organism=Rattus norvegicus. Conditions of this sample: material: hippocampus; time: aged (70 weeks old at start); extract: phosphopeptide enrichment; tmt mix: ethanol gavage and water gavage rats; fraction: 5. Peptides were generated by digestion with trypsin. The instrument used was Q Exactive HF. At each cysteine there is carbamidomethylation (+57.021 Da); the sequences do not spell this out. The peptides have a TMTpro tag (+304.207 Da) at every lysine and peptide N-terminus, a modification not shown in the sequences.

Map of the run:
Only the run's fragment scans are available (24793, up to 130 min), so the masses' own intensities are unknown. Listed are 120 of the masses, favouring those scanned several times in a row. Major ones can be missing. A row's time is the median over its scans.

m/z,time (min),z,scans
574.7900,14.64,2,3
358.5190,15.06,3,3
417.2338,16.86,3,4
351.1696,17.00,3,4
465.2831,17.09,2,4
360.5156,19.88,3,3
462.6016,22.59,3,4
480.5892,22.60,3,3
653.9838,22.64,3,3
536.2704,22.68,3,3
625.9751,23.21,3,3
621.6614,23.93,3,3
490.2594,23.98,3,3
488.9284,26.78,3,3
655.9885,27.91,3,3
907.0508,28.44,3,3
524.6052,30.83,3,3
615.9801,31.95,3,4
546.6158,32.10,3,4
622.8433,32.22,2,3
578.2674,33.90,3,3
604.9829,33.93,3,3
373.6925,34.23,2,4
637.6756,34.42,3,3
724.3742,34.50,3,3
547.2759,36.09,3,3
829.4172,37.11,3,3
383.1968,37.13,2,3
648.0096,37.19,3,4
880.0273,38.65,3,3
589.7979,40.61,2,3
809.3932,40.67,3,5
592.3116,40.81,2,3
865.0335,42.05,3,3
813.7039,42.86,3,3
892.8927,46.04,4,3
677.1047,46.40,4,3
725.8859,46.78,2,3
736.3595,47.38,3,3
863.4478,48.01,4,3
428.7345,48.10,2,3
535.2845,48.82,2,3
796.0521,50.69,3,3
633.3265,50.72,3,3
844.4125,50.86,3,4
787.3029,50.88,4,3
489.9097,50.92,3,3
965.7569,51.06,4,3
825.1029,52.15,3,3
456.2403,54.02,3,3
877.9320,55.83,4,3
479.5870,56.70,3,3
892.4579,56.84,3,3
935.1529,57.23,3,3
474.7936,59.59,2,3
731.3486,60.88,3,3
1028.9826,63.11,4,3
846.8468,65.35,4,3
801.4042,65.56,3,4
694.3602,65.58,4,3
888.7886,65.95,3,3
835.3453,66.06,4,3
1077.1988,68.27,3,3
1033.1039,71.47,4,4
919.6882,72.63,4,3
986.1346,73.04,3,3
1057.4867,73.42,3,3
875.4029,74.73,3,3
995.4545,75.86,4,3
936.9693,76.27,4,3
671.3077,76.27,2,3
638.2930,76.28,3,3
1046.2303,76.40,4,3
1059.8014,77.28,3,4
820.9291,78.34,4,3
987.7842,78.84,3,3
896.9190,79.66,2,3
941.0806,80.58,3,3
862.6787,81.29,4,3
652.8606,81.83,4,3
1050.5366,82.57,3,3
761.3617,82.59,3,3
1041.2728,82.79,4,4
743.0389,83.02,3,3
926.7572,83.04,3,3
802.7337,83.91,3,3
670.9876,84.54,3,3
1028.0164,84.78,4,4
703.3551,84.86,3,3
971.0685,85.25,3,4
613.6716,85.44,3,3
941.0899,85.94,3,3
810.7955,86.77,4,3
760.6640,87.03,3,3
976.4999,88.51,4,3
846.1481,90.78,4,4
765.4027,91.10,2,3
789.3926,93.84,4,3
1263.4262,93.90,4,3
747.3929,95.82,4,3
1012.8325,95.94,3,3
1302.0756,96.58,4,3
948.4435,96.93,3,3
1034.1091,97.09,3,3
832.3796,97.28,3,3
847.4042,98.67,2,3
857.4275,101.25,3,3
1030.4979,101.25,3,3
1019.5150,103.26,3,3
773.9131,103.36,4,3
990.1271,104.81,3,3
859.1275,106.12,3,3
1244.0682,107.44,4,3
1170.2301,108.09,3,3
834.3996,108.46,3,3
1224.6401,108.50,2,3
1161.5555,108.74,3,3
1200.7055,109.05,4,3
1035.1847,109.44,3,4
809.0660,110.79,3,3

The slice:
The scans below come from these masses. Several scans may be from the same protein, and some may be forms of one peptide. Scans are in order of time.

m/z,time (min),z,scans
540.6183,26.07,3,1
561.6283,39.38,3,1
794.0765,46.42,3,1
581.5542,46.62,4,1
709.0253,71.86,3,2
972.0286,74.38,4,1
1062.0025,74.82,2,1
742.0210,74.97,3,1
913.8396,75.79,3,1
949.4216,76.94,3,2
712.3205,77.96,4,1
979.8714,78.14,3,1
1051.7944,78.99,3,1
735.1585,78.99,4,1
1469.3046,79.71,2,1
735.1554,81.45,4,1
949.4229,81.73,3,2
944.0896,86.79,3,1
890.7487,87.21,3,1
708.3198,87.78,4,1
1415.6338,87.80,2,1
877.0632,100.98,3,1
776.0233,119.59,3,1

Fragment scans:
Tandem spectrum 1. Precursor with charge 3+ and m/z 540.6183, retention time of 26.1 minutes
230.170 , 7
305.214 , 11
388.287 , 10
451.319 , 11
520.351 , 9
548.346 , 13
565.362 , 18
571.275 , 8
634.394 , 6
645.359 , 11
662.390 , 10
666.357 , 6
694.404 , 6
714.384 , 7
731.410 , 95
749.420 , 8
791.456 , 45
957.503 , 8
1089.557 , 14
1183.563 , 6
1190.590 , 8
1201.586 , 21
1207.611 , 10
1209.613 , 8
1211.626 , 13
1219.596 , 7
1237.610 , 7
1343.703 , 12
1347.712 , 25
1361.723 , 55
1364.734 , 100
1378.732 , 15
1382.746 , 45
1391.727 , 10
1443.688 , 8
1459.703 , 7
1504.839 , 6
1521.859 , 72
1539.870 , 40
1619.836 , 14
Best candidate: RSNS(+79.97)PENK - 99%
Protein: WW domain-containing adaptor with coiled-coil (Wac, A0ABZ3NNR9)
Labelled peaks:
230.170 , 7 [?]
305.214 , 11 [intact tag]
388.287 , 10 [?]
451.319 , 11 [y1]
520.351 , 9 [a2]
548.346 , 13 [b2]
565.362 , 18 [y2]
571.275 , 8 [?]
634.394 , 6 [a3]
645.359 , 11 [b3-NH3]
662.390 , 10 [b3]
666.357 , 6 [?]
694.404 , 6 [y3]
714.384 , 7 [?]
731.410 , 95 [b4-H3PO4]
749.420 , 8 [?]
791.456 , 45 [y4]
957.503 , 8 [b6-H3PO4]
1089.557 , 14 [?]
1183.563 , 6 [?]
1190.590 , 8 [?]
1201.586 , 21 [?]
1207.611 , 10 [?]
1209.613 , 8 [?]
1211.626 , 13 [?]
1219.596 , 7 [?]
1237.610 , 7 [?]
1343.703 , 12 [?]
1347.712 , 25 [?]
1361.723 , 55 [?]
1364.734 , 100 [?]
1378.732 , 15 [?]
1382.746 , 45 [?]
1391.727 , 10 [?]
1443.688 , 8 [?]
1459.703 , 7 [?]
1504.839 , 6 [?]
1521.859 , 72 [?]
1539.870 , 40 [?]
1619.836 , 14 [parent]

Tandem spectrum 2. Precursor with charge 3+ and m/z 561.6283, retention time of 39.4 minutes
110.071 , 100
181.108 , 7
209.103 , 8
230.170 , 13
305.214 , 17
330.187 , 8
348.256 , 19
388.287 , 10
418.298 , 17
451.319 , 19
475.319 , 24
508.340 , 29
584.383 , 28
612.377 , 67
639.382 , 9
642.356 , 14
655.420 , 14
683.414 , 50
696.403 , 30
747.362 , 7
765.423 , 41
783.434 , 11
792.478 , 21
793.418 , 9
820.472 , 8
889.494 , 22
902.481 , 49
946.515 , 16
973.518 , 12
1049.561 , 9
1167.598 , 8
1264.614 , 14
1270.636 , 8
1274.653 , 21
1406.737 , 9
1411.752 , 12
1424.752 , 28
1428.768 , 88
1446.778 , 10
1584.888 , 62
Best candidate: IGHAHS(+79.97)GMGK - 99%
Protein: Synapsin-2 (Syn2, Q63537)
Labelled peaks:
110.071 , 100 [immonium H]
181.108 , 7 [int(HA-CO)]
209.103 , 8 [int(HA)]
230.170 , 13 [?]
305.214 , 17 [intact tag]
330.187 , 8 [?]
348.256 , 19 [?]
388.287 , 10 [?]
418.298 , 17 [b1]
451.319 , 19 [y1]
475.319 , 24 [b2]
508.340 , 29 [y2]
584.383 , 28 [a3]
612.377 , 67 [b3]
639.382 , 9 [y3]
642.356 , 14 [?]
655.420 , 14 [a4]
683.414 , 50 [b4]
696.403 , 30 [y4]
747.362 , 7 [?]
765.423 , 41 [y5-H3PO4]
783.434 , 11 [?]
792.478 , 21 [a5]
793.418 , 9 [?]
820.472 , 8 [b5]
889.494 , 22 [b6-H3PO4]
902.481 , 49 [y6-H3PO4]
946.515 , 16 [b7-H3PO4]
973.518 , 12 [y7-H3PO4]
1049.561 , 9 [?]
1167.598 , 8 [y9-H3PO4]
1264.614 , 14 [?]
1270.636 , 8 [?]
1274.653 , 21 [?]
1406.737 , 9 [?]
1411.752 , 12 [?]
1424.752 , 28 [?]
1428.768 , 88 [?]
1446.778 , 10 [?]
1584.888 , 62 [?]

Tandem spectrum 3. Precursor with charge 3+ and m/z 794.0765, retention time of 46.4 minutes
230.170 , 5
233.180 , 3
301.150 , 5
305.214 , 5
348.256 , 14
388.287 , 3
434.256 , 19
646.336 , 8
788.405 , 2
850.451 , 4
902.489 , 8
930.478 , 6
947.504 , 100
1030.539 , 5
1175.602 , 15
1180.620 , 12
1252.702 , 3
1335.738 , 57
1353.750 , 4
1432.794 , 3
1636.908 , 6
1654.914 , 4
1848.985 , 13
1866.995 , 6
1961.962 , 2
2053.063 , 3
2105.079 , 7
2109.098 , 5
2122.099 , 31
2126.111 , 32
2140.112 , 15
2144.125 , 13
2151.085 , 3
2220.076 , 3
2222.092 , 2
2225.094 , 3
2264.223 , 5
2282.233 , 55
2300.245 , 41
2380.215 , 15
Best candidate: EPDSSKT(+79.97)PPQRPAPQG - 80%; alternatively EPDS(+79.97)SKTPPQRPAPQG - 5%
Protein: Synapsin-2 (Syn2, Q63537)
Labelled peaks under the best match:
230.170 , 5 [?]
233.180 , 3 [?]
301.150 , 5 [y3]
305.214 , 5 [intact tag]
348.256 , 14 [?]
388.287 , 3 [?]
434.256 , 19 [b1]
646.336 , 8 [b3]
788.405 , 2 [parent-NH3+++]
850.451 , 4 [y8]
902.489 , 8 [?]
930.478 , 6 [y9-NH3]
947.504 , 100 [y9]
1030.539 , 5 [y10-H3PO4]
1175.602 , 15 [?]
1180.620 , 12 [?]
1252.702 , 3 [b6]
1335.738 , 57 [b7-H3PO4]
1353.750 , 4 [?]
1432.794 , 3 [b8-H3PO4]
1636.908 , 6 [y13-H3PO4]
1654.914 , 4 [?]
1848.985 , 13 [y15-H3PO4]
1866.995 , 6 [?]
1961.962 , 2 [?]
2053.063 , 3 [?]
2105.079 , 7 [?]
2109.098 , 5 [?]
2122.099 , 31 [?]
2126.111 , 32 [?]
2140.112 , 15 [?]
2144.125 , 13 [?]
2151.085 , 3 [?]
2220.076 , 3 [?]
2222.092 , 2 [?]
2225.094 , 3 [?]
2264.223 , 5 [?]
2282.233 , 55 [?]
2300.245 , 41 [?]
2380.215 , 15 [parent]

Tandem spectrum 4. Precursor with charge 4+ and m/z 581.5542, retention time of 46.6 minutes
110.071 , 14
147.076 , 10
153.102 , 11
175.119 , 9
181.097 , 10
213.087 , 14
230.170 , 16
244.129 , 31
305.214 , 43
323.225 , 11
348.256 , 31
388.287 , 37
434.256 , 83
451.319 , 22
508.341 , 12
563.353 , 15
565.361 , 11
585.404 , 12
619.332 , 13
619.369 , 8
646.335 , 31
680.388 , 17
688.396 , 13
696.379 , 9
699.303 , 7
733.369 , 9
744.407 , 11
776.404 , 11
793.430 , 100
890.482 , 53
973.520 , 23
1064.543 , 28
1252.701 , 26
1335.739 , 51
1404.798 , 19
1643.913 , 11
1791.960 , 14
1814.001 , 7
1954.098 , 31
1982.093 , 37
Best candidate: EPDSSKT(+79.97)PPQRPAPQ - 95%
Protein: Synapsin-2 (Syn2, Q63537)
Labelled peaks:
110.071 , 14 [?]
147.076 , 10 [y1]
153.102 , 11 [?]
175.119 , 9 [?]
181.097 , 10 [?]
213.087 , 14 [int(PD)]
230.170 , 16 [?]
244.129 , 31 [y2]
305.214 , 43 [intact tag]
323.225 , 11 [?]
348.256 , 31 [?]
388.287 , 37 [?]
434.256 , 83 [b1]
451.319 , 22 [?]
508.341 , 12 [?]
563.353 , 15 [?]
565.361 , 11 [?]
585.404 , 12 [?]
619.332 , 13 [?]
619.369 , 8 [?]
646.335 , 31 [b3]
680.388 , 17 [?]
688.396 , 13 [?]
696.379 , 9 [y6]
699.303 , 7 [?]
733.369 , 9 [b4]
744.407 , 11 [?]
776.404 , 11 [y7-NH3]
793.430 , 100 [y7]
890.482 , 53 [y8]
973.520 , 23 [y9-H3PO4]
1064.543 , 28 [?]
1252.701 , 26 [b6]
1335.739 , 51 [b7-H3PO4]
1404.798 , 19 [?]
1643.913 , 11 [?]
1791.960 , 14 [y14-H3PO4]
1814.001 , 7 [b11-H3PO4]
1954.098 , 31 [?]
1982.093 , 37 [b13-H3PO4]

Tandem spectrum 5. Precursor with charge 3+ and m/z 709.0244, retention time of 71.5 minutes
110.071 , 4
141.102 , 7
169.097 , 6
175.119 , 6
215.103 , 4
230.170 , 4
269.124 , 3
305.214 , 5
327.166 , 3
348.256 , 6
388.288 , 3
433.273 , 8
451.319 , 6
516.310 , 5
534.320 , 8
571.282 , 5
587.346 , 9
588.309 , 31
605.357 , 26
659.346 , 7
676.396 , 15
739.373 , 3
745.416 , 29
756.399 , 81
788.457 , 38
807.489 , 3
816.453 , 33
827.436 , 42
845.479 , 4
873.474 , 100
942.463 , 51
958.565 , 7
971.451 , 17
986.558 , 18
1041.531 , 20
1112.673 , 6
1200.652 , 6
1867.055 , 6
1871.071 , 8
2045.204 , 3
Best candidate: QTAAS(+79.97)AGLVDAPAPSAASR - 99%
Protein: Synapsin-2 (Syn2, Q63537)
Labelled peaks:
110.071 , 4 [?]
141.102 , 7 [int(AP-CO)]
169.097 , 6 [int(AP)]
175.119 , 6 [y1]
215.103 , 4 [int(VD)]
230.170 , 4 [?]
269.124 , 3 [?]
305.214 , 5 [intact tag]
327.166 , 3 [int(APSA)]
348.256 , 6 [?]
388.288 , 3 [?]
433.273 , 8 [b1]
451.319 , 6 [?]
516.310 , 5 [b2-H2O]
534.320 , 8 [b2]
571.282 , 5 [y6-NH3]
587.346 , 9 [b3-H2O]
588.309 , 31 [y6]
605.357 , 26 [b3]
659.346 , 7 [y7]
676.396 , 15 [b4]
739.373 , 3 [y8-NH3]
745.416 , 29 [b5-H3PO4]
756.399 , 81 [y8]
788.457 , 38 [?]
807.489 , 3 [?]
816.453 , 33 [b6-H3PO4]
827.436 , 42 [y9]
845.479 , 4 [?]
873.474 , 100 [b7-H3PO4]
942.463 , 51 [y10]
958.565 , 7 [?]
971.451 , 17 [b7]
986.558 , 18 [b8-H3PO4]
1041.531 , 20 [y11]
1112.673 , 6 [?]
1200.652 , 6 [b10-H3PO4]
1867.055 , 6 [?]
1871.071 , 8 [?]
2045.204 , 3 [?]

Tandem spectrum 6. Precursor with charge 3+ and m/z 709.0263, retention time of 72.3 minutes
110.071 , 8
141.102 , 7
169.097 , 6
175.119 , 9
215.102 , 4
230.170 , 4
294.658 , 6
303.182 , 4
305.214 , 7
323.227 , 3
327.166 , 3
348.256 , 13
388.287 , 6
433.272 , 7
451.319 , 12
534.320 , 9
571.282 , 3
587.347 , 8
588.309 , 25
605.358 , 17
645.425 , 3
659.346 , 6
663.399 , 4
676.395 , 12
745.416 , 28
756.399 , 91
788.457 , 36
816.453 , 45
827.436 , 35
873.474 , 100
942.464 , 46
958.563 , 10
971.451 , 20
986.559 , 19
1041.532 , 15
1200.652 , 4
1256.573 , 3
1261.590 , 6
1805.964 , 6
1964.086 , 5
Same precursor as scan 5. Shared peaks include that scan's b7, y1, y6, y7, y8, y9, y10 and y11.
Best candidate: QTAAS(+79.97)AGLVDAPAPSAASR - 99%
Protein: Synapsin-2 (Syn2, Q63537)
Labelled peaks:
110.071 , 8 [?]
141.102 , 7 [int(AP-CO)]
169.097 , 6 [int(AP)]
175.119 , 9 [y1]
215.102 , 4 [int(VD)]
230.170 , 4 [?]
294.658 , 6 [y6++]
303.182 , 4 [?]
305.214 , 7 [intact tag]
323.227 , 3 [?]
327.166 , 3 [int(APSA)]
348.256 , 13 [?]
388.287 , 6 [?]
433.272 , 7 [b1]
451.319 , 12 [?]
534.320 , 9 [b2]
571.282 , 3 [y6-NH3]
587.347 , 8 [b3-H2O]
588.309 , 25 [y6]
605.358 , 17 [b3]
645.425 , 3 [?]
659.346 , 6 [y7]
663.399 , 4 [?]
676.395 , 12 [b4]
745.416 , 28 [b5-H3PO4]
756.399 , 91 [y8]
788.457 , 36 [?]
816.453 , 45 [b6-H3PO4]
827.436 , 35 [y9]
873.474 , 100 [b7-H3PO4]
942.464 , 46 [y10]
958.563 , 10 [?]
971.451 , 20 [b7]
986.559 , 19 [b8-H3PO4]
1041.532 , 15 [y11]
1200.652 , 4 [b10-H3PO4]
1256.573 , 3 [?]
1261.590 , 6 [?]
1805.964 , 6 [?]
1964.086 , 5 [?]

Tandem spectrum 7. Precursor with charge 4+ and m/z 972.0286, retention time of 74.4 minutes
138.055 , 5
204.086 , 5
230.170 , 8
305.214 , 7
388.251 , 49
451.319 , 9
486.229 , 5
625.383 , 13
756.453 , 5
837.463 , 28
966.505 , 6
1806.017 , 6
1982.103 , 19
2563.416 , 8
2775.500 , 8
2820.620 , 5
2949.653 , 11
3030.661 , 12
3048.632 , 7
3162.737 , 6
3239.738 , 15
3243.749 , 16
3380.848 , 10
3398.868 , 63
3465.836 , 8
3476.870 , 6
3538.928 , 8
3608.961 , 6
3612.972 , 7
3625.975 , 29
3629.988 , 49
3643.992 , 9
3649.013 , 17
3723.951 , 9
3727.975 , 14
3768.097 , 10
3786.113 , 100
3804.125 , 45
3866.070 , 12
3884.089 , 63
Best candidate: T(+79.97)PALSPQRPLTTQQPQSGTLKEPDSSK - 90%
Protein: Synapsin-2 (Syn2, Q63537)
Labelled peaks:
138.055 , 5 [?]
204.086 , 5 [?]
230.170 , 8 [?]
305.214 , 7 [intact tag]
388.251 , 49 [?]
451.319 , 9 [y1]
486.229 , 5 [b1]
625.383 , 13 [y3]
756.453 , 5 [y8++]
837.463 , 28 [y5]
966.505 , 6 [y6]
1806.017 , 6 [b14-H3PO4]
1982.103 , 19 [y13]
2563.416 , 8 [?]
2775.500 , 8 [?]
2820.620 , 5 [?]
2949.653 , 11 [?]
3030.661 , 12 [?]
3048.632 , 7 [b22]
3162.737 , 6 [b24-H3PO4]
3239.738 , 15 [?]
3243.749 , 16 [?]
3380.848 , 10 [?]
3398.868 , 63 [?]
3465.836 , 8 [?]
3476.870 , 6 [?]
3538.928 , 8 [?]
3608.961 , 6 [?]
3612.972 , 7 [?]
3625.975 , 29 [?]
3629.988 , 49 [?]
3643.992 , 9 [?]
3649.013 , 17 [?]
3723.951 , 9 [?]
3727.975 , 14 [?]
3768.097 , 10 [?]
3786.113 , 100 [?]
3804.125 , 45 [?]
3866.070 , 12 [?]
3884.089 , 63 [?]

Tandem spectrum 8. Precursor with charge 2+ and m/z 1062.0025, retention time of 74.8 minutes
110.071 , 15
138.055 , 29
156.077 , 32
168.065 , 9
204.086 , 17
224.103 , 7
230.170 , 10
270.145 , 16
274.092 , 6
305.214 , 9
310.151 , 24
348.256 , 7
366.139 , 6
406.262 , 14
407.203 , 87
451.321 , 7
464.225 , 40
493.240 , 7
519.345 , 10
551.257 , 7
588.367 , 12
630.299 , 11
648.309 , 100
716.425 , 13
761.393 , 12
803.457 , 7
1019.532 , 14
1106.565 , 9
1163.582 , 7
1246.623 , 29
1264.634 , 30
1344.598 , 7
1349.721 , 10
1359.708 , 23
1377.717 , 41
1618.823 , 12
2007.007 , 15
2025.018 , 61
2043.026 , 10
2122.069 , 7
Best candidate: TLS(+79.97)QSSESGTLPSGPPGH - 65%; alternatively TLSQS(+79.97)SESGTLPSGPPGH - 20%; alternatively TLSQSS(+79.97)ESGTLPSGPPGH - 5%
Protein: Protein NDRG2 (Ndrg2, Q8VBU2)
Labelled peaks under the best match:
110.071 , 15 [immonium H]
138.055 , 29 [?]
156.077 , 32 [y1]
168.065 , 9 [?]
204.086 , 17 [?]
224.103 , 7 [?]
230.170 , 10 [?]
270.145 , 16 [?]
274.092 , 6 [?]
305.214 , 9 [intact tag]
310.151 , 24 [y3]
348.256 , 7 [?]
366.139 , 6 [?]
406.262 , 14 [b1]
407.203 , 87 [y4]
451.321 , 7 [?]
464.225 , 40 [y5]
493.240 , 7 [int(PSGPPG)]
519.345 , 10 [b2]
551.257 , 7 [y6]
588.367 , 12 [b3-H3PO4]
630.299 , 11 [y7-H2O]
648.309 , 100 [y7]
716.425 , 13 [b4-H3PO4]
761.393 , 12 [y8]
803.457 , 7 [b5-H3PO4]
1019.532 , 14 [b7-H3PO4]
1106.565 , 9 [b8-H3PO4]
1163.582 , 7 [b9-H3PO4]
1246.623 , 29 [?]
1264.634 , 30 [b10-H3PO4]
1344.598 , 7 [b10-H2O]
1349.721 , 10 [?]
1359.708 , 23 [?]
1377.717 , 41 [b11-H3PO4]
1618.823 , 12 [b14-H3PO4]
2007.007 , 15 [?]
2025.018 , 61 [?]
2043.026 , 10 [?]
2122.069 , 7 [?]

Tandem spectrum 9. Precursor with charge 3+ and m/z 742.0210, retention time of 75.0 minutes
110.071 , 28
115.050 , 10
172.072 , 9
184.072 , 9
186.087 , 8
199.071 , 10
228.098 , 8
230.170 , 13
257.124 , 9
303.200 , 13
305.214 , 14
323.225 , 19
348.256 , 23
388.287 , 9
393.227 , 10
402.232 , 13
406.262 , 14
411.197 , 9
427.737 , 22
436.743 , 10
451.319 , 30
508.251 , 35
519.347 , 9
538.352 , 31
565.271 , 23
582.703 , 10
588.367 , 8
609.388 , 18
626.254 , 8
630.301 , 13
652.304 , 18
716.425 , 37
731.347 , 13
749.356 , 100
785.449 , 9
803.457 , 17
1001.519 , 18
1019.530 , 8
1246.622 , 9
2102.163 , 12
Best candidate: TLS(+79.97)QSSESGTLPSGPPGHT - 70%; alternatively TLSQS(+79.97)SESGTLPSGPPGHT - 25%
Protein: Protein NDRG2 (Ndrg2, Q8VBU2)
Labelled peaks under the best match:
110.071 , 28 [immonium H]
115.050 , 10 [?]
172.072 , 9 [?]
184.072 , 9 [?]
186.087 , 8 [?]
199.071 , 10 [?]
228.098 , 8 [?]
230.170 , 13 [?]
257.124 , 9 [y2]
303.200 , 13 [?]
305.214 , 14 [intact tag]
323.225 , 19 [?]
348.256 , 23 [?]
388.287 , 9 [?]
393.227 , 10 [?]
402.232 , 13 [?]
406.262 , 14 [b1]
411.197 , 9 [y4]
427.737 , 22 [?]
436.743 , 10 [?]
451.319 , 30 [?]
508.251 , 35 [y5]
519.347 , 9 [b2]
538.352 , 31 [?]
565.271 , 23 [y6]
582.703 , 10 [?]
588.367 , 8 [b3-H3PO4]
609.388 , 18 [?]
626.254 , 8 [?]
630.301 , 13 [?]
652.304 , 18 [y7]
716.425 , 37 [b4-H3PO4]
731.347 , 13 [y8-H2O]
749.356 , 100 [y8]
785.449 , 9 [?]
803.457 , 17 [b5-H3PO4]
1001.519 , 18 [?]
1019.530 , 8 [b7-H3PO4]
1246.622 , 9 [?]
2102.163 , 12 [?]

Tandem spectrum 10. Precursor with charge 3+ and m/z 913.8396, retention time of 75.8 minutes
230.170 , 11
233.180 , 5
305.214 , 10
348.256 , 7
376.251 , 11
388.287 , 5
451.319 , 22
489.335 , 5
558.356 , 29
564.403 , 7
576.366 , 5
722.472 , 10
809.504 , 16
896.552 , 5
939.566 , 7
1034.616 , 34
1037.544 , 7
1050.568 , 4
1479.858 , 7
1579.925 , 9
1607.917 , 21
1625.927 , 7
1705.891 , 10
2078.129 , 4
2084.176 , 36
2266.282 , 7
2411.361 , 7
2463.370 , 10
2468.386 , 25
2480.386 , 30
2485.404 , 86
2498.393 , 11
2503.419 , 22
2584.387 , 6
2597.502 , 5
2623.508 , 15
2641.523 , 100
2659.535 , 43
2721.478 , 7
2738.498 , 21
Best candidate: ALS(+79.97)PQRPLTTQQPQSGTLK - 98%
Protein: Synapsin-2 (Syn2, Q63537)
Labelled peaks:
230.170 , 11 [?]
233.180 , 5 [?]
305.214 , 10 [intact tag]
348.256 , 7 [a1]
376.251 , 11 [b1]
388.287 , 5 [?]
451.319 , 22 [y1]
489.335 , 5 [b2]
558.356 , 29 [b3-H3PO4]
564.403 , 7 [y2]
576.366 , 5 [?]
722.472 , 10 [y4]
809.504 , 16 [y5]
896.552 , 5 [?]
939.566 , 7 [b6-H3PO4]
1034.616 , 34 [y7]
1037.544 , 7 [b6]
1050.568 , 4 [?]
1479.858 , 7 [b11-H3PO4]
1579.925 , 9 [?]
1607.917 , 21 [b12-H3PO4]
1625.927 , 7 [?]
1705.891 , 10 [b12]
2078.129 , 4 [b17-H3PO4]
2084.176 , 36 [y16]
2266.282 , 7 [y18-H3PO4]
2411.361 , 7 [?]
2463.370 , 10 [?]
2468.386 , 25 [?]
2480.386 , 30 [?]
2485.404 , 86 [?]
2498.393 , 11 [?]
2503.419 , 22 [?]
2584.387 , 6 [?]
2597.502 , 5 [?]
2623.508 , 15 [?]
2641.523 , 100 [?]
2659.535 , 43 [?]
2721.478 , 7 [?]
2738.498 , 21 [?]

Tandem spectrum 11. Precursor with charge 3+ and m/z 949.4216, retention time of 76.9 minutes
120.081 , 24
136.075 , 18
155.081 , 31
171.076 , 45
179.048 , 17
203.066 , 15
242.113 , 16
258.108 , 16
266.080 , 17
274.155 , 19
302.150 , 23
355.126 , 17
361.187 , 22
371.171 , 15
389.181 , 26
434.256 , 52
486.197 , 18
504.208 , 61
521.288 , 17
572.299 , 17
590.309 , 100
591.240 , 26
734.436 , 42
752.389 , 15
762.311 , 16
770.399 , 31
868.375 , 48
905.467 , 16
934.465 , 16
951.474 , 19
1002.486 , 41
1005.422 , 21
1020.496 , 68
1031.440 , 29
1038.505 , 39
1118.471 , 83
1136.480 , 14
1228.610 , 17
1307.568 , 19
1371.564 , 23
Best candidate: TLSQS(+79.97)SESGTLPSGPPGHTM(+15.99)EVSC - 30%; alternatively TLSQSS(+79.97)ESGTLPSGPPGHTM(+15.99)EVSC - 20%
Protein: Protein NDRG2 (Ndrg2, Q8VBU2), if the peptide is right
Labelled peaks under the best match:
120.081 , 24 [?]
136.075 , 18 [?]
155.081 , 31 [?]
171.076 , 45 [?]
179.048 , 17 [y1]
203.066 , 15 [?]
242.113 , 16 [?]
258.108 , 16 [?]
266.080 , 17 [y2]
274.155 , 19 [?]
302.150 , 23 [?]
355.126 , 17 [?]
361.187 , 22 [?]
371.171 , 15 [?]
389.181 , 26 [?]
434.256 , 52 [?]
486.197 , 18 [?]
504.208 , 61 [?]
521.288 , 17 [?]
572.299 , 17 [?]
590.309 , 100 [?]
591.240 , 26 [?]
734.436 , 42 [b4]
752.389 , 15 [?]
762.311 , 16 [?]
770.399 , 31 [?]
868.375 , 48 [?]
905.467 , 16 [?]
934.465 , 16 [?]
951.474 , 19 [?]
1002.486 , 41 [?]
1005.422 , 21 [?]
1020.496 , 68 [?]
1031.440 , 29 [?]
1038.505 , 39 [?]
1118.471 , 83 [?]
1136.480 , 14 [?]
1228.610 , 17 [?]
1307.568 , 19 [y13-CH4SO]
1371.564 , 23 [y13]

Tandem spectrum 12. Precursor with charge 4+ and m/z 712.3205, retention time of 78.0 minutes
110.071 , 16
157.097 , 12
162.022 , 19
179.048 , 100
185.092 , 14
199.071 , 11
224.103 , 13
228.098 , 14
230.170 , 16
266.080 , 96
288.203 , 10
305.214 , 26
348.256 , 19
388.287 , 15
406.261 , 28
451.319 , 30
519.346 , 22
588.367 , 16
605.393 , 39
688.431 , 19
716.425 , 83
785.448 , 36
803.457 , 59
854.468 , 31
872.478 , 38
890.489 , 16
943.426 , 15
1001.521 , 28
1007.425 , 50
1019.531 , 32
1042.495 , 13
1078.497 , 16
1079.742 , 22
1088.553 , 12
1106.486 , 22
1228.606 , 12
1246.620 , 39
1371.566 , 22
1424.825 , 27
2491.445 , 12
Best candidate: TLS(+79.97)QSSESGTLPSGPPGHTM(+15.99)EVSC - 85%
Protein: Protein NDRG2 (Ndrg2, Q8VBU2)
Labelled peaks:
110.071 , 16 [immonium H]
157.097 , 12 [int(PS-CO)]
162.022 , 19 [?]
179.048 , 100 [y1]
185.092 , 14 [int(PS)]
199.071 , 11 [?]
224.103 , 13 [?]
228.098 , 14 [?]
230.170 , 16 [?]
266.080 , 96 [y2]
288.203 , 10 [?]
305.214 , 26 [intact tag]
348.256 , 19 [?]
388.287 , 15 [?]
406.261 , 28 [b1]
451.319 , 30 [?]
519.346 , 22 [b2]
588.367 , 16 [b3-H3PO4]
605.393 , 39 [?]
688.431 , 19 [?]
716.425 , 83 [b4-H3PO4]
785.448 , 36 [?]
803.457 , 59 [b5-H3PO4]
854.468 , 31 [?]
872.478 , 38 [?]
890.489 , 16 [b6-H3PO4]
943.426 , 15 [?]
1001.521 , 28 [?]
1007.425 , 50 [?]
1019.531 , 32 [b7-H3PO4]
1042.495 , 13 [?]
1078.497 , 16 [?]
1079.742 , 22 [?]
1088.553 , 12 [?]
1106.486 , 22 [?]
1228.606 , 12 [?]
1246.620 , 39 [?]
1371.566 , 22 [y13]
1424.825 , 27 [?]
2491.445 , 12 [?]

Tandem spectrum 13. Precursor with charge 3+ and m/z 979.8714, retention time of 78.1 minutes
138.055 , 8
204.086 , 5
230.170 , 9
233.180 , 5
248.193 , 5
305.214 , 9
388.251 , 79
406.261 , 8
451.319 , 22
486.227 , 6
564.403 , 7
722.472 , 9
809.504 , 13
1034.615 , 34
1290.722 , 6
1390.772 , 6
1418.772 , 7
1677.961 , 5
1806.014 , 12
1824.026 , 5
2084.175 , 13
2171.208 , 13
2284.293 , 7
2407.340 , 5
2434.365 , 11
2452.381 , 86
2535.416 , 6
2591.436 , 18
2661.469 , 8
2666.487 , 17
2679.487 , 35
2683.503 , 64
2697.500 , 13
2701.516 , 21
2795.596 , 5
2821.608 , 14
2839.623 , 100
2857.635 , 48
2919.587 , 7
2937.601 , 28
Relative to scan 10, this peptide measures about 198.10 Da heavier. The peaks in common include scan 10's y1, y2, y4, y5, y7 and y16.
Best candidate: T(+79.97)PALSPQRPLTTQQPQSGTLK - 85%; alternatively TPALS(+79.97)PQRPLTTQQPQSGTLK - 10%
Protein: Synapsin-2 (Syn2, Q63537)
Labelled peaks under the best match:
138.055 , 8 [?]
204.086 , 5 [?]
230.170 , 9 [?]
233.180 , 5 [?]
248.193 , 5 [?]
305.214 , 9 [intact tag]
388.251 , 79 [?]
406.261 , 8 [?]
451.319 , 22 [y1]
486.227 , 6 [b1]
564.403 , 7 [y2]
722.472 , 9 [y4]
809.504 , 13 [y5]
1034.615 , 34 [y7]
1290.722 , 6 [y9]
1390.772 , 6 [?]
1418.772 , 7 [?]
1677.961 , 5 [b13-H3PO4]
1806.014 , 12 [b14-H3PO4]
1824.026 , 5 [?]
2084.175 , 13 [y16]
2171.208 , 13 [y17]
2284.293 , 7 [y18]
2407.340 , 5 [?]
2434.365 , 11 [y20-H2O]
2452.381 , 86 [y20]
2535.416 , 6 [?]
2591.436 , 18 [?]
2661.469 , 8 [?]
2666.487 , 17 [?]
2679.487 , 35 [?]
2683.503 , 64 [?]
2697.500 , 13 [?]
2701.516 , 21 [?]
2795.596 , 5 [?]
2821.608 , 14 [?]
2839.623 , 100 [?]
2857.635 , 48 [?]
2919.587 , 7 [?]
2937.601 , 28 [parent]

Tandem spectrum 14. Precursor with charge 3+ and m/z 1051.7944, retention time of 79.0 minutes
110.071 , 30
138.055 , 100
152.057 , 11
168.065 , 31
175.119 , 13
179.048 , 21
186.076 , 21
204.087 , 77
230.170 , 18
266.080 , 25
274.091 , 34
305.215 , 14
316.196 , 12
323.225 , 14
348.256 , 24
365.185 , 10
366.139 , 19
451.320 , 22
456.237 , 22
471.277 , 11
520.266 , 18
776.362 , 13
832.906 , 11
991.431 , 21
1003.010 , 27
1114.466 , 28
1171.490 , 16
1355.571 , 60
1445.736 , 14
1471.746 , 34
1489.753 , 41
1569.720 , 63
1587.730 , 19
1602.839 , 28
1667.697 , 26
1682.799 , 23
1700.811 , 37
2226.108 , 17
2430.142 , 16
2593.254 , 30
Best candidate: S(+79.97)RTLS(+79.97)QSSESGTLPSGPPGHTMEVSC - 65%; alternatively SRT(+79.97)LS(+79.97)QSSESGTLPSGPPGHTMEVSC - 20%
Protein: Protein NDRG2 (Ndrg2, Q8VBU2)
Labelled peaks under the best match:
110.071 , 30 [immonium H]
138.055 , 100 [?]
152.057 , 11 [?]
168.065 , 31 [?]
175.119 , 13 [?]
179.048 , 21 [y1]
186.076 , 21 [?]
204.087 , 77 [?]
230.170 , 18 [?]
266.080 , 25 [y2]
274.091 , 34 [?]
305.215 , 14 [intact tag]
316.196 , 12 [b3-H3PO4++]
323.225 , 14 [?]
348.256 , 24 [?]
365.185 , 10 [b3++]
366.139 , 19 [?]
451.320 , 22 [?]
456.237 , 22 [b5-H3PO4++]
471.277 , 11 [?]
520.266 , 18 [b6-H3PO4++]
776.362 , 13 [?]
832.906 , 11 [?]
991.431 , 21 [b5-H2O]
1003.010 , 27 [?]
1114.466 , 28 [y10]
1171.490 , 16 [y11]
1355.571 , 60 [y13]
1445.736 , 14 [?]
1471.746 , 34 [?]
1489.753 , 41 [?]
1569.720 , 63 [?]
1587.730 , 19 [b12-H3PO4]
1602.839 , 28 [?]
1667.697 , 26 [b12-H2O]
1682.799 , 23 [?]
1700.811 , 37 [b13-H3PO4]
2226.108 , 17 [?]
2430.142 , 16 [?]
2593.254 , 30 [?]

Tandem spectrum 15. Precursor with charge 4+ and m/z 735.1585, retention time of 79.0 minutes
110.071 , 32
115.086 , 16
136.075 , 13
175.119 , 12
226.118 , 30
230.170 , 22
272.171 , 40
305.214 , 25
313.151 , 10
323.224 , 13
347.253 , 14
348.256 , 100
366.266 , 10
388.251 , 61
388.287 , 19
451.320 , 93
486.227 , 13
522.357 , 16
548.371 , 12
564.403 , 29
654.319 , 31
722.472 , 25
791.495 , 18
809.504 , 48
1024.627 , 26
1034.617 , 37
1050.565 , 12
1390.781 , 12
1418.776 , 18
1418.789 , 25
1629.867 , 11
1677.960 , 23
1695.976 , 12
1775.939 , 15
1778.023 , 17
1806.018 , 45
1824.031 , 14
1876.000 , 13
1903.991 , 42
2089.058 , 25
The same neutral mass as scan 13, at another charge. The peaks in common include that scan's b1, y1, y2, y4, y5 and y7.
Best candidate: T(+79.97)PALSPQRPLTTQQPQSGTLK - 90%
Protein: Synapsin-2 (Syn2, Q63537)
Labelled peaks:
110.071 , 32 [?]
115.086 , 16 [?]
136.075 , 13 [?]
175.119 , 12 [?]
226.118 , 30 [int(PQ)]
230.170 , 22 [?]
272.171 , 40 [?]
305.214 , 25 [intact tag]
313.151 , 10 [int(SPQ)]
323.224 , 13 [?]
347.253 , 14 [?]
348.256 , 100 [?]
366.266 , 10 [?]
388.251 , 61 [?]
388.287 , 19 [?]
451.320 , 93 [y1]
486.227 , 13 [b1]
522.357 , 16 [?]
548.371 , 12 [?]
564.403 , 29 [y2]
654.319 , 31 [b3]
722.472 , 25 [y4]
791.495 , 18 [y5-H2O]
809.504 , 48 [y5]
1024.627 , 26 [?]
1034.617 , 37 [y7]
1050.565 , 12 [?]
1390.781 , 12 [?]
1418.776 , 18 [?]
1418.789 , 25 [?]
1629.867 , 11 [b12-H2O]
1677.960 , 23 [b13-H3PO4]
1695.976 , 12 [?]
1775.939 , 15 [b13]
1778.023 , 17 [?]
1806.018 , 45 [b14-H3PO4]
1824.031 , 14 [?]
1876.000 , 13 [a14]
1903.991 , 42 [b14]
2089.058 , 25 [?]

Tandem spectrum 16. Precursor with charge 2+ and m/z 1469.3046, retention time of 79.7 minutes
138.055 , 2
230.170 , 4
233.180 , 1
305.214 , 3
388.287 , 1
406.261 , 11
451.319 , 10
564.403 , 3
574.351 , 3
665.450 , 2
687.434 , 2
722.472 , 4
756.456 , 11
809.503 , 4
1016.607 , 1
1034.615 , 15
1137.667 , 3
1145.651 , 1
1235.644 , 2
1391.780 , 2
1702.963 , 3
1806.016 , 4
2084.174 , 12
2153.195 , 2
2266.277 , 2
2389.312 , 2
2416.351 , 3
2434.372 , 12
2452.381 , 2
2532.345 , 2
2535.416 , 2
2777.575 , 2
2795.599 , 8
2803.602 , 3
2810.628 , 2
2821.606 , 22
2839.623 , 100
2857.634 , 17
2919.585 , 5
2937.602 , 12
Same neutral mass as scan 13, in a different charge state, but 2 min later. A modification may sit on another residue here, which would move the fragments between the two sites. Shared peaks include scan 13's y1, y2, y4, y5, y7 and y16.
Best candidate: TPALS(+79.97)PQRPLTTQQPQSGTLK - 99%
Protein: Synapsin-2 (Syn2, Q63537)
Labelled peaks:
138.055 , 2 [?]
230.170 , 4 [?]
233.180 , 1 [?]
305.214 , 3 [intact tag]
388.287 , 1 [?]
406.261 , 11 [b1]
451.319 , 10 [y1]
564.403 , 3 [y2]
574.351 , 3 [b3]
665.450 , 2 [y3]
687.434 , 2 [b4]
722.472 , 4 [y4]
756.456 , 11 [b5-H3PO4]
809.503 , 4 [y5]
1016.607 , 1 [y7-H2O]
1034.615 , 15 [y7]
1137.667 , 3 [b8-H3PO4]
1145.651 , 1 [y8-NH3]
1235.644 , 2 [b8]
1391.780 , 2 [y10]
1702.963 , 3 [y13]
1806.016 , 4 [b14-H3PO4]
2084.174 , 12 [y16]
2153.195 , 2 [y17-H3PO4]
2266.277 , 2 [y18-H3PO4]
2389.312 , 2 [b20-H3PO4]
2416.351 , 3 [?]
2434.372 , 12 [y20-H3PO4]
2452.381 , 2 [?]
2532.345 , 2 [y20]
2535.416 , 2 [?]
2777.575 , 2 [?]
2795.599 , 8 [?]
2803.602 , 3 [?]
2810.628 , 2 [?]
2821.606 , 22 [?]
2839.623 , 100 [?]
2857.634 , 17 [?]
2919.585 , 5 [?]
2937.602 , 12 [parent]

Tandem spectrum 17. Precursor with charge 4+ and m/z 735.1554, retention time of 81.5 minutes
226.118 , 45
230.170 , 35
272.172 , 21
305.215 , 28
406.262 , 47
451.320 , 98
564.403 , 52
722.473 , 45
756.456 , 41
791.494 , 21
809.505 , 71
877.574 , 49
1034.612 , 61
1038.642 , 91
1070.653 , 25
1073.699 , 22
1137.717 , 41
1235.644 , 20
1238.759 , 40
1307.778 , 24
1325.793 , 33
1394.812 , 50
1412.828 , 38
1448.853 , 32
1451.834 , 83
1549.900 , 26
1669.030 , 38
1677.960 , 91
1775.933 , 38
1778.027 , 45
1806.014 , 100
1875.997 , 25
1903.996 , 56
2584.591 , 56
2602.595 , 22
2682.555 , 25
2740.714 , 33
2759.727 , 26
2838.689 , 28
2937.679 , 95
Same neutral mass as scan 13, at another charge, but 3 min later. A modification may sit on another residue here, which would move the fragments between the two sites. Shared peaks include that scan's y1, y2, y4, y5 and y7.
Best candidate: TPALS(+79.97)PQRPLTTQQPQSGTLK - 98%
Protein: Synapsin-2 (Syn2, Q63537)
Labelled peaks:
226.118 , 45 [int(PQ)]
230.170 , 35 [?]
272.172 , 21 [?]
305.215 , 28 [intact tag]
406.262 , 47 [b1]
451.320 , 98 [y1]
564.403 , 52 [y2]
722.473 , 45 [y4]
756.456 , 41 [b5-H3PO4]
791.494 , 21 [y5-H2O]
809.505 , 71 [y5]
877.574 , 49 [?]
1034.612 , 61 [y7]
1038.642 , 91 [?]
1070.653 , 25 [?]
1073.699 , 22 [?]
1137.717 , 41 [?]
1235.644 , 20 [b8]
1238.759 , 40 [?]
1307.778 , 24 [?]
1325.793 , 33 [?]
1394.812 , 50 [?]
1412.828 , 38 [?]
1448.853 , 32 [b11-H3PO4]
1451.834 , 83 [?]
1549.900 , 26 [b12-H3PO4]
1669.030 , 38 [?]
1677.960 , 91 [b13-H3PO4]
1775.933 , 38 [b13]
1778.027 , 45 [?]
1806.014 , 100 [b14-H3PO4]
1875.997 , 25 [a14]
1903.996 , 56 [b14]
2584.591 , 56 [?]
2602.595 , 22 [?]
2682.555 , 25 [?]
2740.714 , 33 [?]
2759.727 , 26 [?]
2838.689 , 28 [?]
2937.679 , 95 [?]

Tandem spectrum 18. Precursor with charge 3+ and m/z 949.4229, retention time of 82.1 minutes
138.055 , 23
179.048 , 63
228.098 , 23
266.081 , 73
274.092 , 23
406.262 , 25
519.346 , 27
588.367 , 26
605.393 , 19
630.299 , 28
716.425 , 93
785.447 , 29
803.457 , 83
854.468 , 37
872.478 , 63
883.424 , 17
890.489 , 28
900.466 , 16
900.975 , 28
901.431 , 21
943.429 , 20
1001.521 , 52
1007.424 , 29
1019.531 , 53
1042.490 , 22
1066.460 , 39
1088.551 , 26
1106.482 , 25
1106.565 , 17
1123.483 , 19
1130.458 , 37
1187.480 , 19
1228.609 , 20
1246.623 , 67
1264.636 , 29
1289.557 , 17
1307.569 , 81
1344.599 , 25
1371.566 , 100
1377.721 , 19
The same neutral mass as scan 12, at another charge, but 4 min later. The peaks in common include that scan's b1, b2, y1, y2 and y13.
Best candidate: TLS(+79.97)QSSESGTLPSGPPGHTM(+15.99)EVSC - 98%
Protein: Protein NDRG2 (Ndrg2, Q8VBU2)
Labelled peaks:
138.055 , 23 [?]
179.048 , 63 [y1]
228.098 , 23 [?]
266.081 , 73 [y2]
274.092 , 23 [?]
406.262 , 25 [b1]
519.346 , 27 [b2]
588.367 , 26 [b3-H3PO4]
605.393 , 19 [?]
630.299 , 28 [?]
716.425 , 93 [b4-H3PO4]
785.447 , 29 [?]
803.457 , 83 [b5-H3PO4]
854.468 , 37 [?]
872.478 , 63 [?]
883.424 , 17 [b5-H2O]
890.489 , 28 [b6-H3PO4]
900.466 , 16 [?]
900.975 , 28 [?]
901.431 , 21 [b5]
943.429 , 20 [?]
1001.521 , 52 [?]
1007.424 , 29 [?]
1019.531 , 53 [b7-H3PO4]
1042.490 , 22 [?]
1066.460 , 39 [y10-CH4SO]
1088.551 , 26 [?]
1106.482 , 25 [?]
1106.565 , 17 [b8-H3PO4]
1123.483 , 19 [y11-CH4SO]
1130.458 , 37 [y10]
1187.480 , 19 [y11]
1228.609 , 20 [?]
1246.623 , 67 [?]
1264.636 , 29 [b10-H3PO4]
1289.557 , 17 [?]
1307.569 , 81 [y13-CH4SO]
1344.599 , 25 [b10-H2O]
1371.566 , 100 [y13]
1377.721 , 19 [b11-H3PO4]

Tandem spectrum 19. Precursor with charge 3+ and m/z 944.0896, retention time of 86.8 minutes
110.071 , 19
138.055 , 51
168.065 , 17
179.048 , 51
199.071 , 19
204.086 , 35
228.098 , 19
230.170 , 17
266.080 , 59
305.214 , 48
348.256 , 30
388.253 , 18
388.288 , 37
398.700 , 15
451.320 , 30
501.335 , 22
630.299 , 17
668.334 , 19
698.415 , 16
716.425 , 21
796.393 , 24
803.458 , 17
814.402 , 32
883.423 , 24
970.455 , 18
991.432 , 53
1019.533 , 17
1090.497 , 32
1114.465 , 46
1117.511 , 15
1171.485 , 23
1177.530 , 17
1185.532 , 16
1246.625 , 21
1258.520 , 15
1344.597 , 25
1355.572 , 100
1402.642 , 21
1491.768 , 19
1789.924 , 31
Against scan 18, the neutral mass is about 16.00 Da lighter. Shared peaks include scan 18's y1 and y2. Moved by the same mass: scan 18's y10 to 1114.465, y11 to 1171.485, y13 to 1355.572.
Best candidate: T(+79.97)LSQSSESGTLPSGPPGHTMEVSC - 90%
Protein: Protein NDRG2 (Ndrg2, Q8VBU2)
Labelled peaks:
110.071 , 19 [immonium H]
138.055 , 51 [?]
168.065 , 17 [?]
179.048 , 51 [y1]
199.071 , 19 [?]
204.086 , 35 [?]
228.098 , 19 [?]
230.170 , 17 [?]
266.080 , 59 [y2]
305.214 , 48 [intact tag]
348.256 , 30 [?]
388.253 , 18 [?]
388.288 , 37 [?]
398.700 , 15 [?]
451.320 , 30 [?]
501.335 , 22 [b2-H3PO4]
630.299 , 17 [?]
668.334 , 19 [b3-H2O]
698.415 , 16 [?]
716.425 , 21 [b4-H3PO4]
796.393 , 24 [b4-H2O]
803.458 , 17 [b5-H3PO4]
814.402 , 32 [b4]
883.423 , 24 [b5-H2O]
970.455 , 18 [b6-H2O]
991.432 , 53 [?]
1019.533 , 17 [b7-H3PO4]
1090.497 , 32 [?]
1114.465 , 46 [y10]
1117.511 , 15 [b7]
1171.485 , 23 [y11]
1177.530 , 17 [?]
1185.532 , 16 [?]
1246.625 , 21 [?]
1258.520 , 15 [y12]
1344.597 , 25 [b10-H2O]
1355.572 , 100 [y13]
1402.642 , 21 [?]
1491.768 , 19 [?]
1789.924 , 31 [?]

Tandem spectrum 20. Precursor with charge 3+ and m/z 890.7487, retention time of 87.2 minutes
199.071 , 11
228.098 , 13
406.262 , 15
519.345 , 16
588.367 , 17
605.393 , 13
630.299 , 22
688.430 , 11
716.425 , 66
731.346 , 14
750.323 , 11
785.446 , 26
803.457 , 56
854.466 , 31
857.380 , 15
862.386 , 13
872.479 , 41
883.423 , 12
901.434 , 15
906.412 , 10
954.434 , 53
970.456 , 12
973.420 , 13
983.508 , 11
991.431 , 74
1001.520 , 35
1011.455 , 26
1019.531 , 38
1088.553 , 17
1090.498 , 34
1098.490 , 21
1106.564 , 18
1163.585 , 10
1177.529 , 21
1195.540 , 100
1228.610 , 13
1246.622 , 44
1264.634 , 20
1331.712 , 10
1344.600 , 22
Against scan 19, this peptide measures about 160.02 Da lighter. Shifted by that mass: scan 19's y10 to 954.434 (y9 here), y11 to 1011.455 (y10 here), y12 to 1098.490 (y11 here), y13 to 1195.540 (y12 here).
Best candidate: TLS(+79.97)QSSESGTLPSGPPGHTMEVS - 98%
Protein: Protein NDRG2 (Ndrg2, Q8VBU2)
Labelled peaks:
199.071 , 11 [?]
228.098 , 13 [?]
406.262 , 15 [b1]
519.345 , 16 [b2]
588.367 , 17 [b3-H3PO4]
605.393 , 13 [?]
630.299 , 22 [?]
688.430 , 11 [?]
716.425 , 66 [b4-H3PO4]
731.346 , 14 [?]
750.323 , 11 [?]
785.446 , 26 [?]
803.457 , 56 [b5-H3PO4]
854.466 , 31 [?]
857.380 , 15 [y8]
862.386 , 13 [?]
872.479 , 41 [?]
883.423 , 12 [b5-H2O]
901.434 , 15 [b5]
906.412 , 10 [?]
954.434 , 53 [y9]
970.456 , 12 [b6-H2O]
973.420 , 13 [?]
983.508 , 11 [?]
991.431 , 74 [?]
1001.520 , 35 [?]
1011.455 , 26 [y10]
1019.531 , 38 [b7-H3PO4]
1088.553 , 17 [?]
1090.498 , 34 [?]
1098.490 , 21 [y11]
1106.564 , 18 [b8-H3PO4]
1163.585 , 10 [b9-H3PO4]
1177.529 , 21 [y12-H2O]
1195.540 , 100 [y12]
1228.610 , 13 [?]
1246.622 , 44 [?]
1264.634 , 20 [b10-H3PO4]
1331.712 , 10 [?]
1344.600 , 22 [b10-H2O]

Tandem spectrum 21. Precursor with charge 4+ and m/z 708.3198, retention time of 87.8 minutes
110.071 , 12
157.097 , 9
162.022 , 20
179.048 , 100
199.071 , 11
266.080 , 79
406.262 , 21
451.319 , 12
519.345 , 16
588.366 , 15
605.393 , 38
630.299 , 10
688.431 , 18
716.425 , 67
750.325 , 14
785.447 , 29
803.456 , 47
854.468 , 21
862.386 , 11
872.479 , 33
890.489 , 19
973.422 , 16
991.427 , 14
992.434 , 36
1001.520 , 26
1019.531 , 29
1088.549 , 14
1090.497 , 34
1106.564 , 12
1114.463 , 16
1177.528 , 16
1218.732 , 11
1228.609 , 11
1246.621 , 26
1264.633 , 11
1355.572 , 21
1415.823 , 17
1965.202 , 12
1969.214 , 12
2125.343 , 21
The same neutral mass as scan 19, at another charge. A modification may sit on another residue here, which would move the fragments between the two sites. The peaks in common include that scan's y1, y2, y10 and y13.
Best candidate: TLS(+79.97)QSSESGTLPSGPPGHTMEVSC - 90%
Protein: Protein NDRG2 (Ndrg2, Q8VBU2)
Labelled peaks:
110.071 , 12 [immonium H]
157.097 , 9 [?]
162.022 , 20 [?]
179.048 , 100 [y1]
199.071 , 11 [?]
266.080 , 79 [y2]
406.262 , 21 [b1]
451.319 , 12 [?]
519.345 , 16 [b2]
588.366 , 15 [b3-H3PO4]
605.393 , 38 [?]
630.299 , 10 [?]
688.431 , 18 [?]
716.425 , 67 [b4-H3PO4]
750.325 , 14 [?]
785.447 , 29 [?]
803.456 , 47 [b5-H3PO4]
854.468 , 21 [?]
862.386 , 11 [?]
872.479 , 33 [?]
890.489 , 19 [b6-H3PO4]
973.422 , 16 [?]
991.427 , 14 [?]
992.434 , 36 [?]
1001.520 , 26 [?]
1019.531 , 29 [b7-H3PO4]
1088.549 , 14 [?]
1090.497 , 34 [?]
1106.564 , 12 [b8-H3PO4]
1114.463 , 16 [y10]
1177.528 , 16 [?]
1218.732 , 11 [?]
1228.609 , 11 [?]
1246.621 , 26 [?]
1264.633 , 11 [b10-H3PO4]
1355.572 , 21 [y13]
1415.823 , 17 [?]
1965.202 , 12 [?]
1969.214 , 12 [?]
2125.343 , 21 [?]

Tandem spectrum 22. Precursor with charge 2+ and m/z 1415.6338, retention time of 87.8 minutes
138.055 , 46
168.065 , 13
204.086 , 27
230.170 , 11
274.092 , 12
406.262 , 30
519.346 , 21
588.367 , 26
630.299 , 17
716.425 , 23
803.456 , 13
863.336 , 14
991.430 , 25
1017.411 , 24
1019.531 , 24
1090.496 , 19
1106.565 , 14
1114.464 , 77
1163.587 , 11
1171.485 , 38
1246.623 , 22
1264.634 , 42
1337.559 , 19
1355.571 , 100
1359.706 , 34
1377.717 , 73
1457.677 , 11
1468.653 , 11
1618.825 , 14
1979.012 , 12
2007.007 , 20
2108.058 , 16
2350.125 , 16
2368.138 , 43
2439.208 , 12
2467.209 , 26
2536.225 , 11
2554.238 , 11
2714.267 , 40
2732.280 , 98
The same neutral mass as scan 21, at another charge and at about the same time. The peaks in common include scan 21's b1, b2, y10 and y13.
Best candidate: TLS(+79.97)QSSESGTLPSGPPGHTMEVSC - 75%; alternatively TLSQS(+79.97)SESGTLPSGPPGHTMEVSC - 15%; alternatively TLSQSS(+79.97)ESGTLPSGPPGHTMEVSC - 5%
Protein: Protein NDRG2 (Ndrg2, Q8VBU2)
Labelled peaks under the best match:
138.055 , 46 [?]
168.065 , 13 [?]
204.086 , 27 [?]
230.170 , 11 [?]
274.092 , 12 [?]
406.262 , 30 [b1]
519.346 , 21 [b2]
588.367 , 26 [b3-H3PO4]
630.299 , 17 [?]
716.425 , 23 [b4-H3PO4]
803.456 , 13 [b5-H3PO4]
863.336 , 14 [y7]
991.430 , 25 [?]
1017.411 , 24 [y9]
1019.531 , 24 [b7-H3PO4]
1090.496 , 19 [?]
1106.565 , 14 [b8-H3PO4]
1114.464 , 77 [y10]
1163.587 , 11 [b9-H3PO4]
1171.485 , 38 [y11]
1246.623 , 22 [?]
1264.634 , 42 [b10-H3PO4]
1337.559 , 19 [y13-H2O]
1355.571 , 100 [y13]
1359.706 , 34 [?]
1377.717 , 73 [b11-H3PO4]
1457.677 , 11 [b11-H2O]
1468.653 , 11 [y14]
1618.825 , 14 [b14-H3PO4]
1979.012 , 12 [?]
2007.007 , 20 [b18-H3PO4]
2108.058 , 16 [b19-H3PO4]
2350.125 , 16 [?]
2368.138 , 43 [b21-H3PO4]
2439.208 , 12 [?]
2467.209 , 26 [b22-H3PO4]
2536.225 , 11 [?]
2554.238 , 11 [b23-H3PO4]
2714.267 , 40 [?]
2732.280 , 98 [?]

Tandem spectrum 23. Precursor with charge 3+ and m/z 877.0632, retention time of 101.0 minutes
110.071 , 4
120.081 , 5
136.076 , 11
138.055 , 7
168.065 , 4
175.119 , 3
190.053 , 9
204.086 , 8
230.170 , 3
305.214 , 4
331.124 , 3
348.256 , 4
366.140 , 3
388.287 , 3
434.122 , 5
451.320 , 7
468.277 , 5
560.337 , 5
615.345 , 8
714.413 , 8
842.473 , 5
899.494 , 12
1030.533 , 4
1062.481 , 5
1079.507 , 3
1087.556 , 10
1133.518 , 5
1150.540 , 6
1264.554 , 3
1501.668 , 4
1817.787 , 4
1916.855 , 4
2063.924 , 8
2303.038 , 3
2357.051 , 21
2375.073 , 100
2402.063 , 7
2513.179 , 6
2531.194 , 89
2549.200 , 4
Best candidate: YFVQGMGYMASSCMTRLS(+79.97)R - 30%; alternatively YFVQGMGYMASS(+79.97)CMTRLSR - 25%; alternatively YFVQGMGYMAS(+79.97)SCMTRLSR - 25%; alternatively YFVQGMGYMASSCMT(+79.97)RLSR - 20%
Protein: Protein NDRG2 (Ndrg2, Q8VBU2)
Labelled peaks under the best match:
110.071 , 4 [?]
120.081 , 5 [immonium F]
136.076 , 11 [immonium Y]
138.055 , 7 [?]
168.065 , 4 [?]
175.119 , 3 [y1]
190.053 , 9 [?]
204.086 , 8 [?]
230.170 , 3 [?]
305.214 , 4 [intact tag]
331.124 , 3 [?]
348.256 , 4 [?]
366.140 , 3 [?]
388.287 , 3 [?]
434.122 , 5 [?]
451.320 , 7 [?]
468.277 , 5 [b1]
560.337 , 5 [?]
615.345 , 8 [b2]
714.413 , 8 [b3]
842.473 , 5 [b4]
899.494 , 12 [b5]
1030.533 , 4 [b6]
1062.481 , 5 [?]
1079.507 , 3 [y9-H3PO4]
1087.556 , 10 [b7]
1133.518 , 5 [?]
1150.540 , 6 [y10-H3PO4]
1264.554 , 3 [?]
1501.668 , 4 [y13-H3PO4]
1817.787 , 4 [y16-H3PO4]
1916.855 , 4 [y17-H3PO4]
2063.924 , 8 [y18-H3PO4]
2303.038 , 3 [?]
2357.051 , 21 [?]
2375.073 , 100 [?]
2402.063 , 7 [?]
2513.179 , 6 [?]
2531.194 , 89 [?]
2549.200 , 4 [?]

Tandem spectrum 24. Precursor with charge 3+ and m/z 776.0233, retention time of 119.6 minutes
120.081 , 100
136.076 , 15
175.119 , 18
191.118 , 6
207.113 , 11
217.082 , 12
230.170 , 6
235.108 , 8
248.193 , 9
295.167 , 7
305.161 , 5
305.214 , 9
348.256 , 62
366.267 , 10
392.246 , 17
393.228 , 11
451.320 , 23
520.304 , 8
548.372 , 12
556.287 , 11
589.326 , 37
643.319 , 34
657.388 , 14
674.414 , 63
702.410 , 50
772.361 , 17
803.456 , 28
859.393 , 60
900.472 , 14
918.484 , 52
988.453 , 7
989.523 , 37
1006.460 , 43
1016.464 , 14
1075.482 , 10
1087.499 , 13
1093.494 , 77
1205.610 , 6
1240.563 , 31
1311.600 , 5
Best candidate: SQS(+79.97)LTNAFSFSESSFFR - 90%
Protein: Synapsin-2 (Syn2, Q63537)
Labelled peaks:
120.081 , 100 [immonium F]
136.076 , 15 [?]
175.119 , 18 [y1]
191.118 , 6 [?]
207.113 , 11 [int(FS-CO)]
217.082 , 12 [int(SE)]
230.170 , 6 [?]
235.108 , 8 [int(FS)]
248.193 , 9 [?]
295.167 , 7 [?]
305.161 , 5 [y2-NH3]
305.214 , 9 [intact tag]
348.256 , 62 [?]
366.267 , 10 [?]
392.246 , 17 [b1]
393.228 , 11 [?]
451.320 , 23 [?]
520.304 , 8 [b2]
548.372 , 12 [?]
556.287 , 11 [y4]
589.326 , 37 [b3-H3PO4]
643.319 , 34 [y5]
657.388 , 14 [?]
674.414 , 63 [?]
702.410 , 50 [b4-H3PO4]
772.361 , 17 [y6]
803.456 , 28 [b5-H3PO4]
859.393 , 60 [y7]
900.472 , 14 [?]
918.484 , 52 [?]
988.453 , 7 [y8-H2O]
989.523 , 37 [?]
1006.460 , 43 [y8]
1016.464 , 14 [?]
1075.482 , 10 [y9-H2O]
1087.499 , 13 [?]
1093.494 , 77 [y9]
1205.610 , 6 [?]
1240.563 , 31 [y10]
1311.600 , 5 [y11]

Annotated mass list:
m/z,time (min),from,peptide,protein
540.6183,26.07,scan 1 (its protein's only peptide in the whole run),RSNS(+79.97)PENK,Wac (rests on one peptide)
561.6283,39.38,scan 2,IGHAHS(+79.97)GMGK,Syn2
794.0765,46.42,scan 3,EPDSSKT(+79.97)PPQRPAPQG (site uncertain),Syn2
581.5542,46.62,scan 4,EPDSSKT(+79.97)PPQRPAPQ,Syn2
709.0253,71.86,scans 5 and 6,QTAAS(+79.97)AGLVDAPAPSAASR,Syn2
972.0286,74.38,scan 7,T(+79.97)PALSPQRPLTTQQPQSGTLKEPDSSK,Syn2
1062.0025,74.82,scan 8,TLS(+79.97)QSSESGTLPSGPPGH (site uncertain),Ndrg2
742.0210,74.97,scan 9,TLS(+79.97)QSSESGTLPSGPPGHT (site uncertain),Ndrg2
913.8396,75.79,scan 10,ALS(+79.97)PQRPLTTQQPQSGTLK,Syn2
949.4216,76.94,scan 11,TLSQS(+79.97)SESGTLPSGPPGHTM(+15.99)EVSC (only a guess),"Ndrg2, if the peptide is right"
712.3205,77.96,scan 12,TLS(+79.97)QSSESGTLPSGPPGHTM(+15.99)EVSC,Ndrg2
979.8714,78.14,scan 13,T(+79.97)PALSPQRPLTTQQPQSGTLK (site uncertain),Syn2
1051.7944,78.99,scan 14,S(+79.97)RTLS(+79.97)QSSESGTLPSGPPGHTMEVSC (site uncertain),Ndrg2
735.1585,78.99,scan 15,T(+79.97)PALSPQRPLTTQQPQSGTLK,Syn2
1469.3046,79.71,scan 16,TPALS(+79.97)PQRPLTTQQPQSGTLK,Syn2
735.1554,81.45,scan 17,TPALS(+79.97)PQRPLTTQQPQSGTLK,Syn2
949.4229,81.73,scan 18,TLS(+79.97)QSSESGTLPSGPPGHTM(+15.99)EVSC,Ndrg2
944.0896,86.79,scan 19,T(+79.97)LSQSSESGTLPSGPPGHTMEVSC,Ndrg2
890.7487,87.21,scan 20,TLS(+79.97)QSSESGTLPSGPPGHTMEVS,Ndrg2
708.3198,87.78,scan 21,TLS(+79.97)QSSESGTLPSGPPGHTMEVSC,Ndrg2
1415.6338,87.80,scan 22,TLS(+79.97)QSSESGTLPSGPPGHTMEVSC (site uncertain),Ndrg2
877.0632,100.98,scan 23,YFVQGMGYMASSCMTRLS(+79.97)R (site uncertain),Ndrg2
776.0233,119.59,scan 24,SQS(+79.97)LTNAFSFSESSFFR,Syn2

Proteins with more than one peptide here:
- Scans 2, 3, 4, 5, 6, 7, 10, 13, 15, 16, 17 and 24: 8 peptides of Synapsin-2 (Syn2, Q63537). These scans cover residues 94-112, 271-280, 422-458 and 544-560 of its 586 residues.
- Scans 8, 9, 12, 14, 18, 19, 20, 21, 22 and 23: 6 peptides of Protein NDRG2 (Ndrg2, Q8VBU2). These scans cover residues 309-327 and 346-371 of its 371 residues. Scan 11 may belong here too.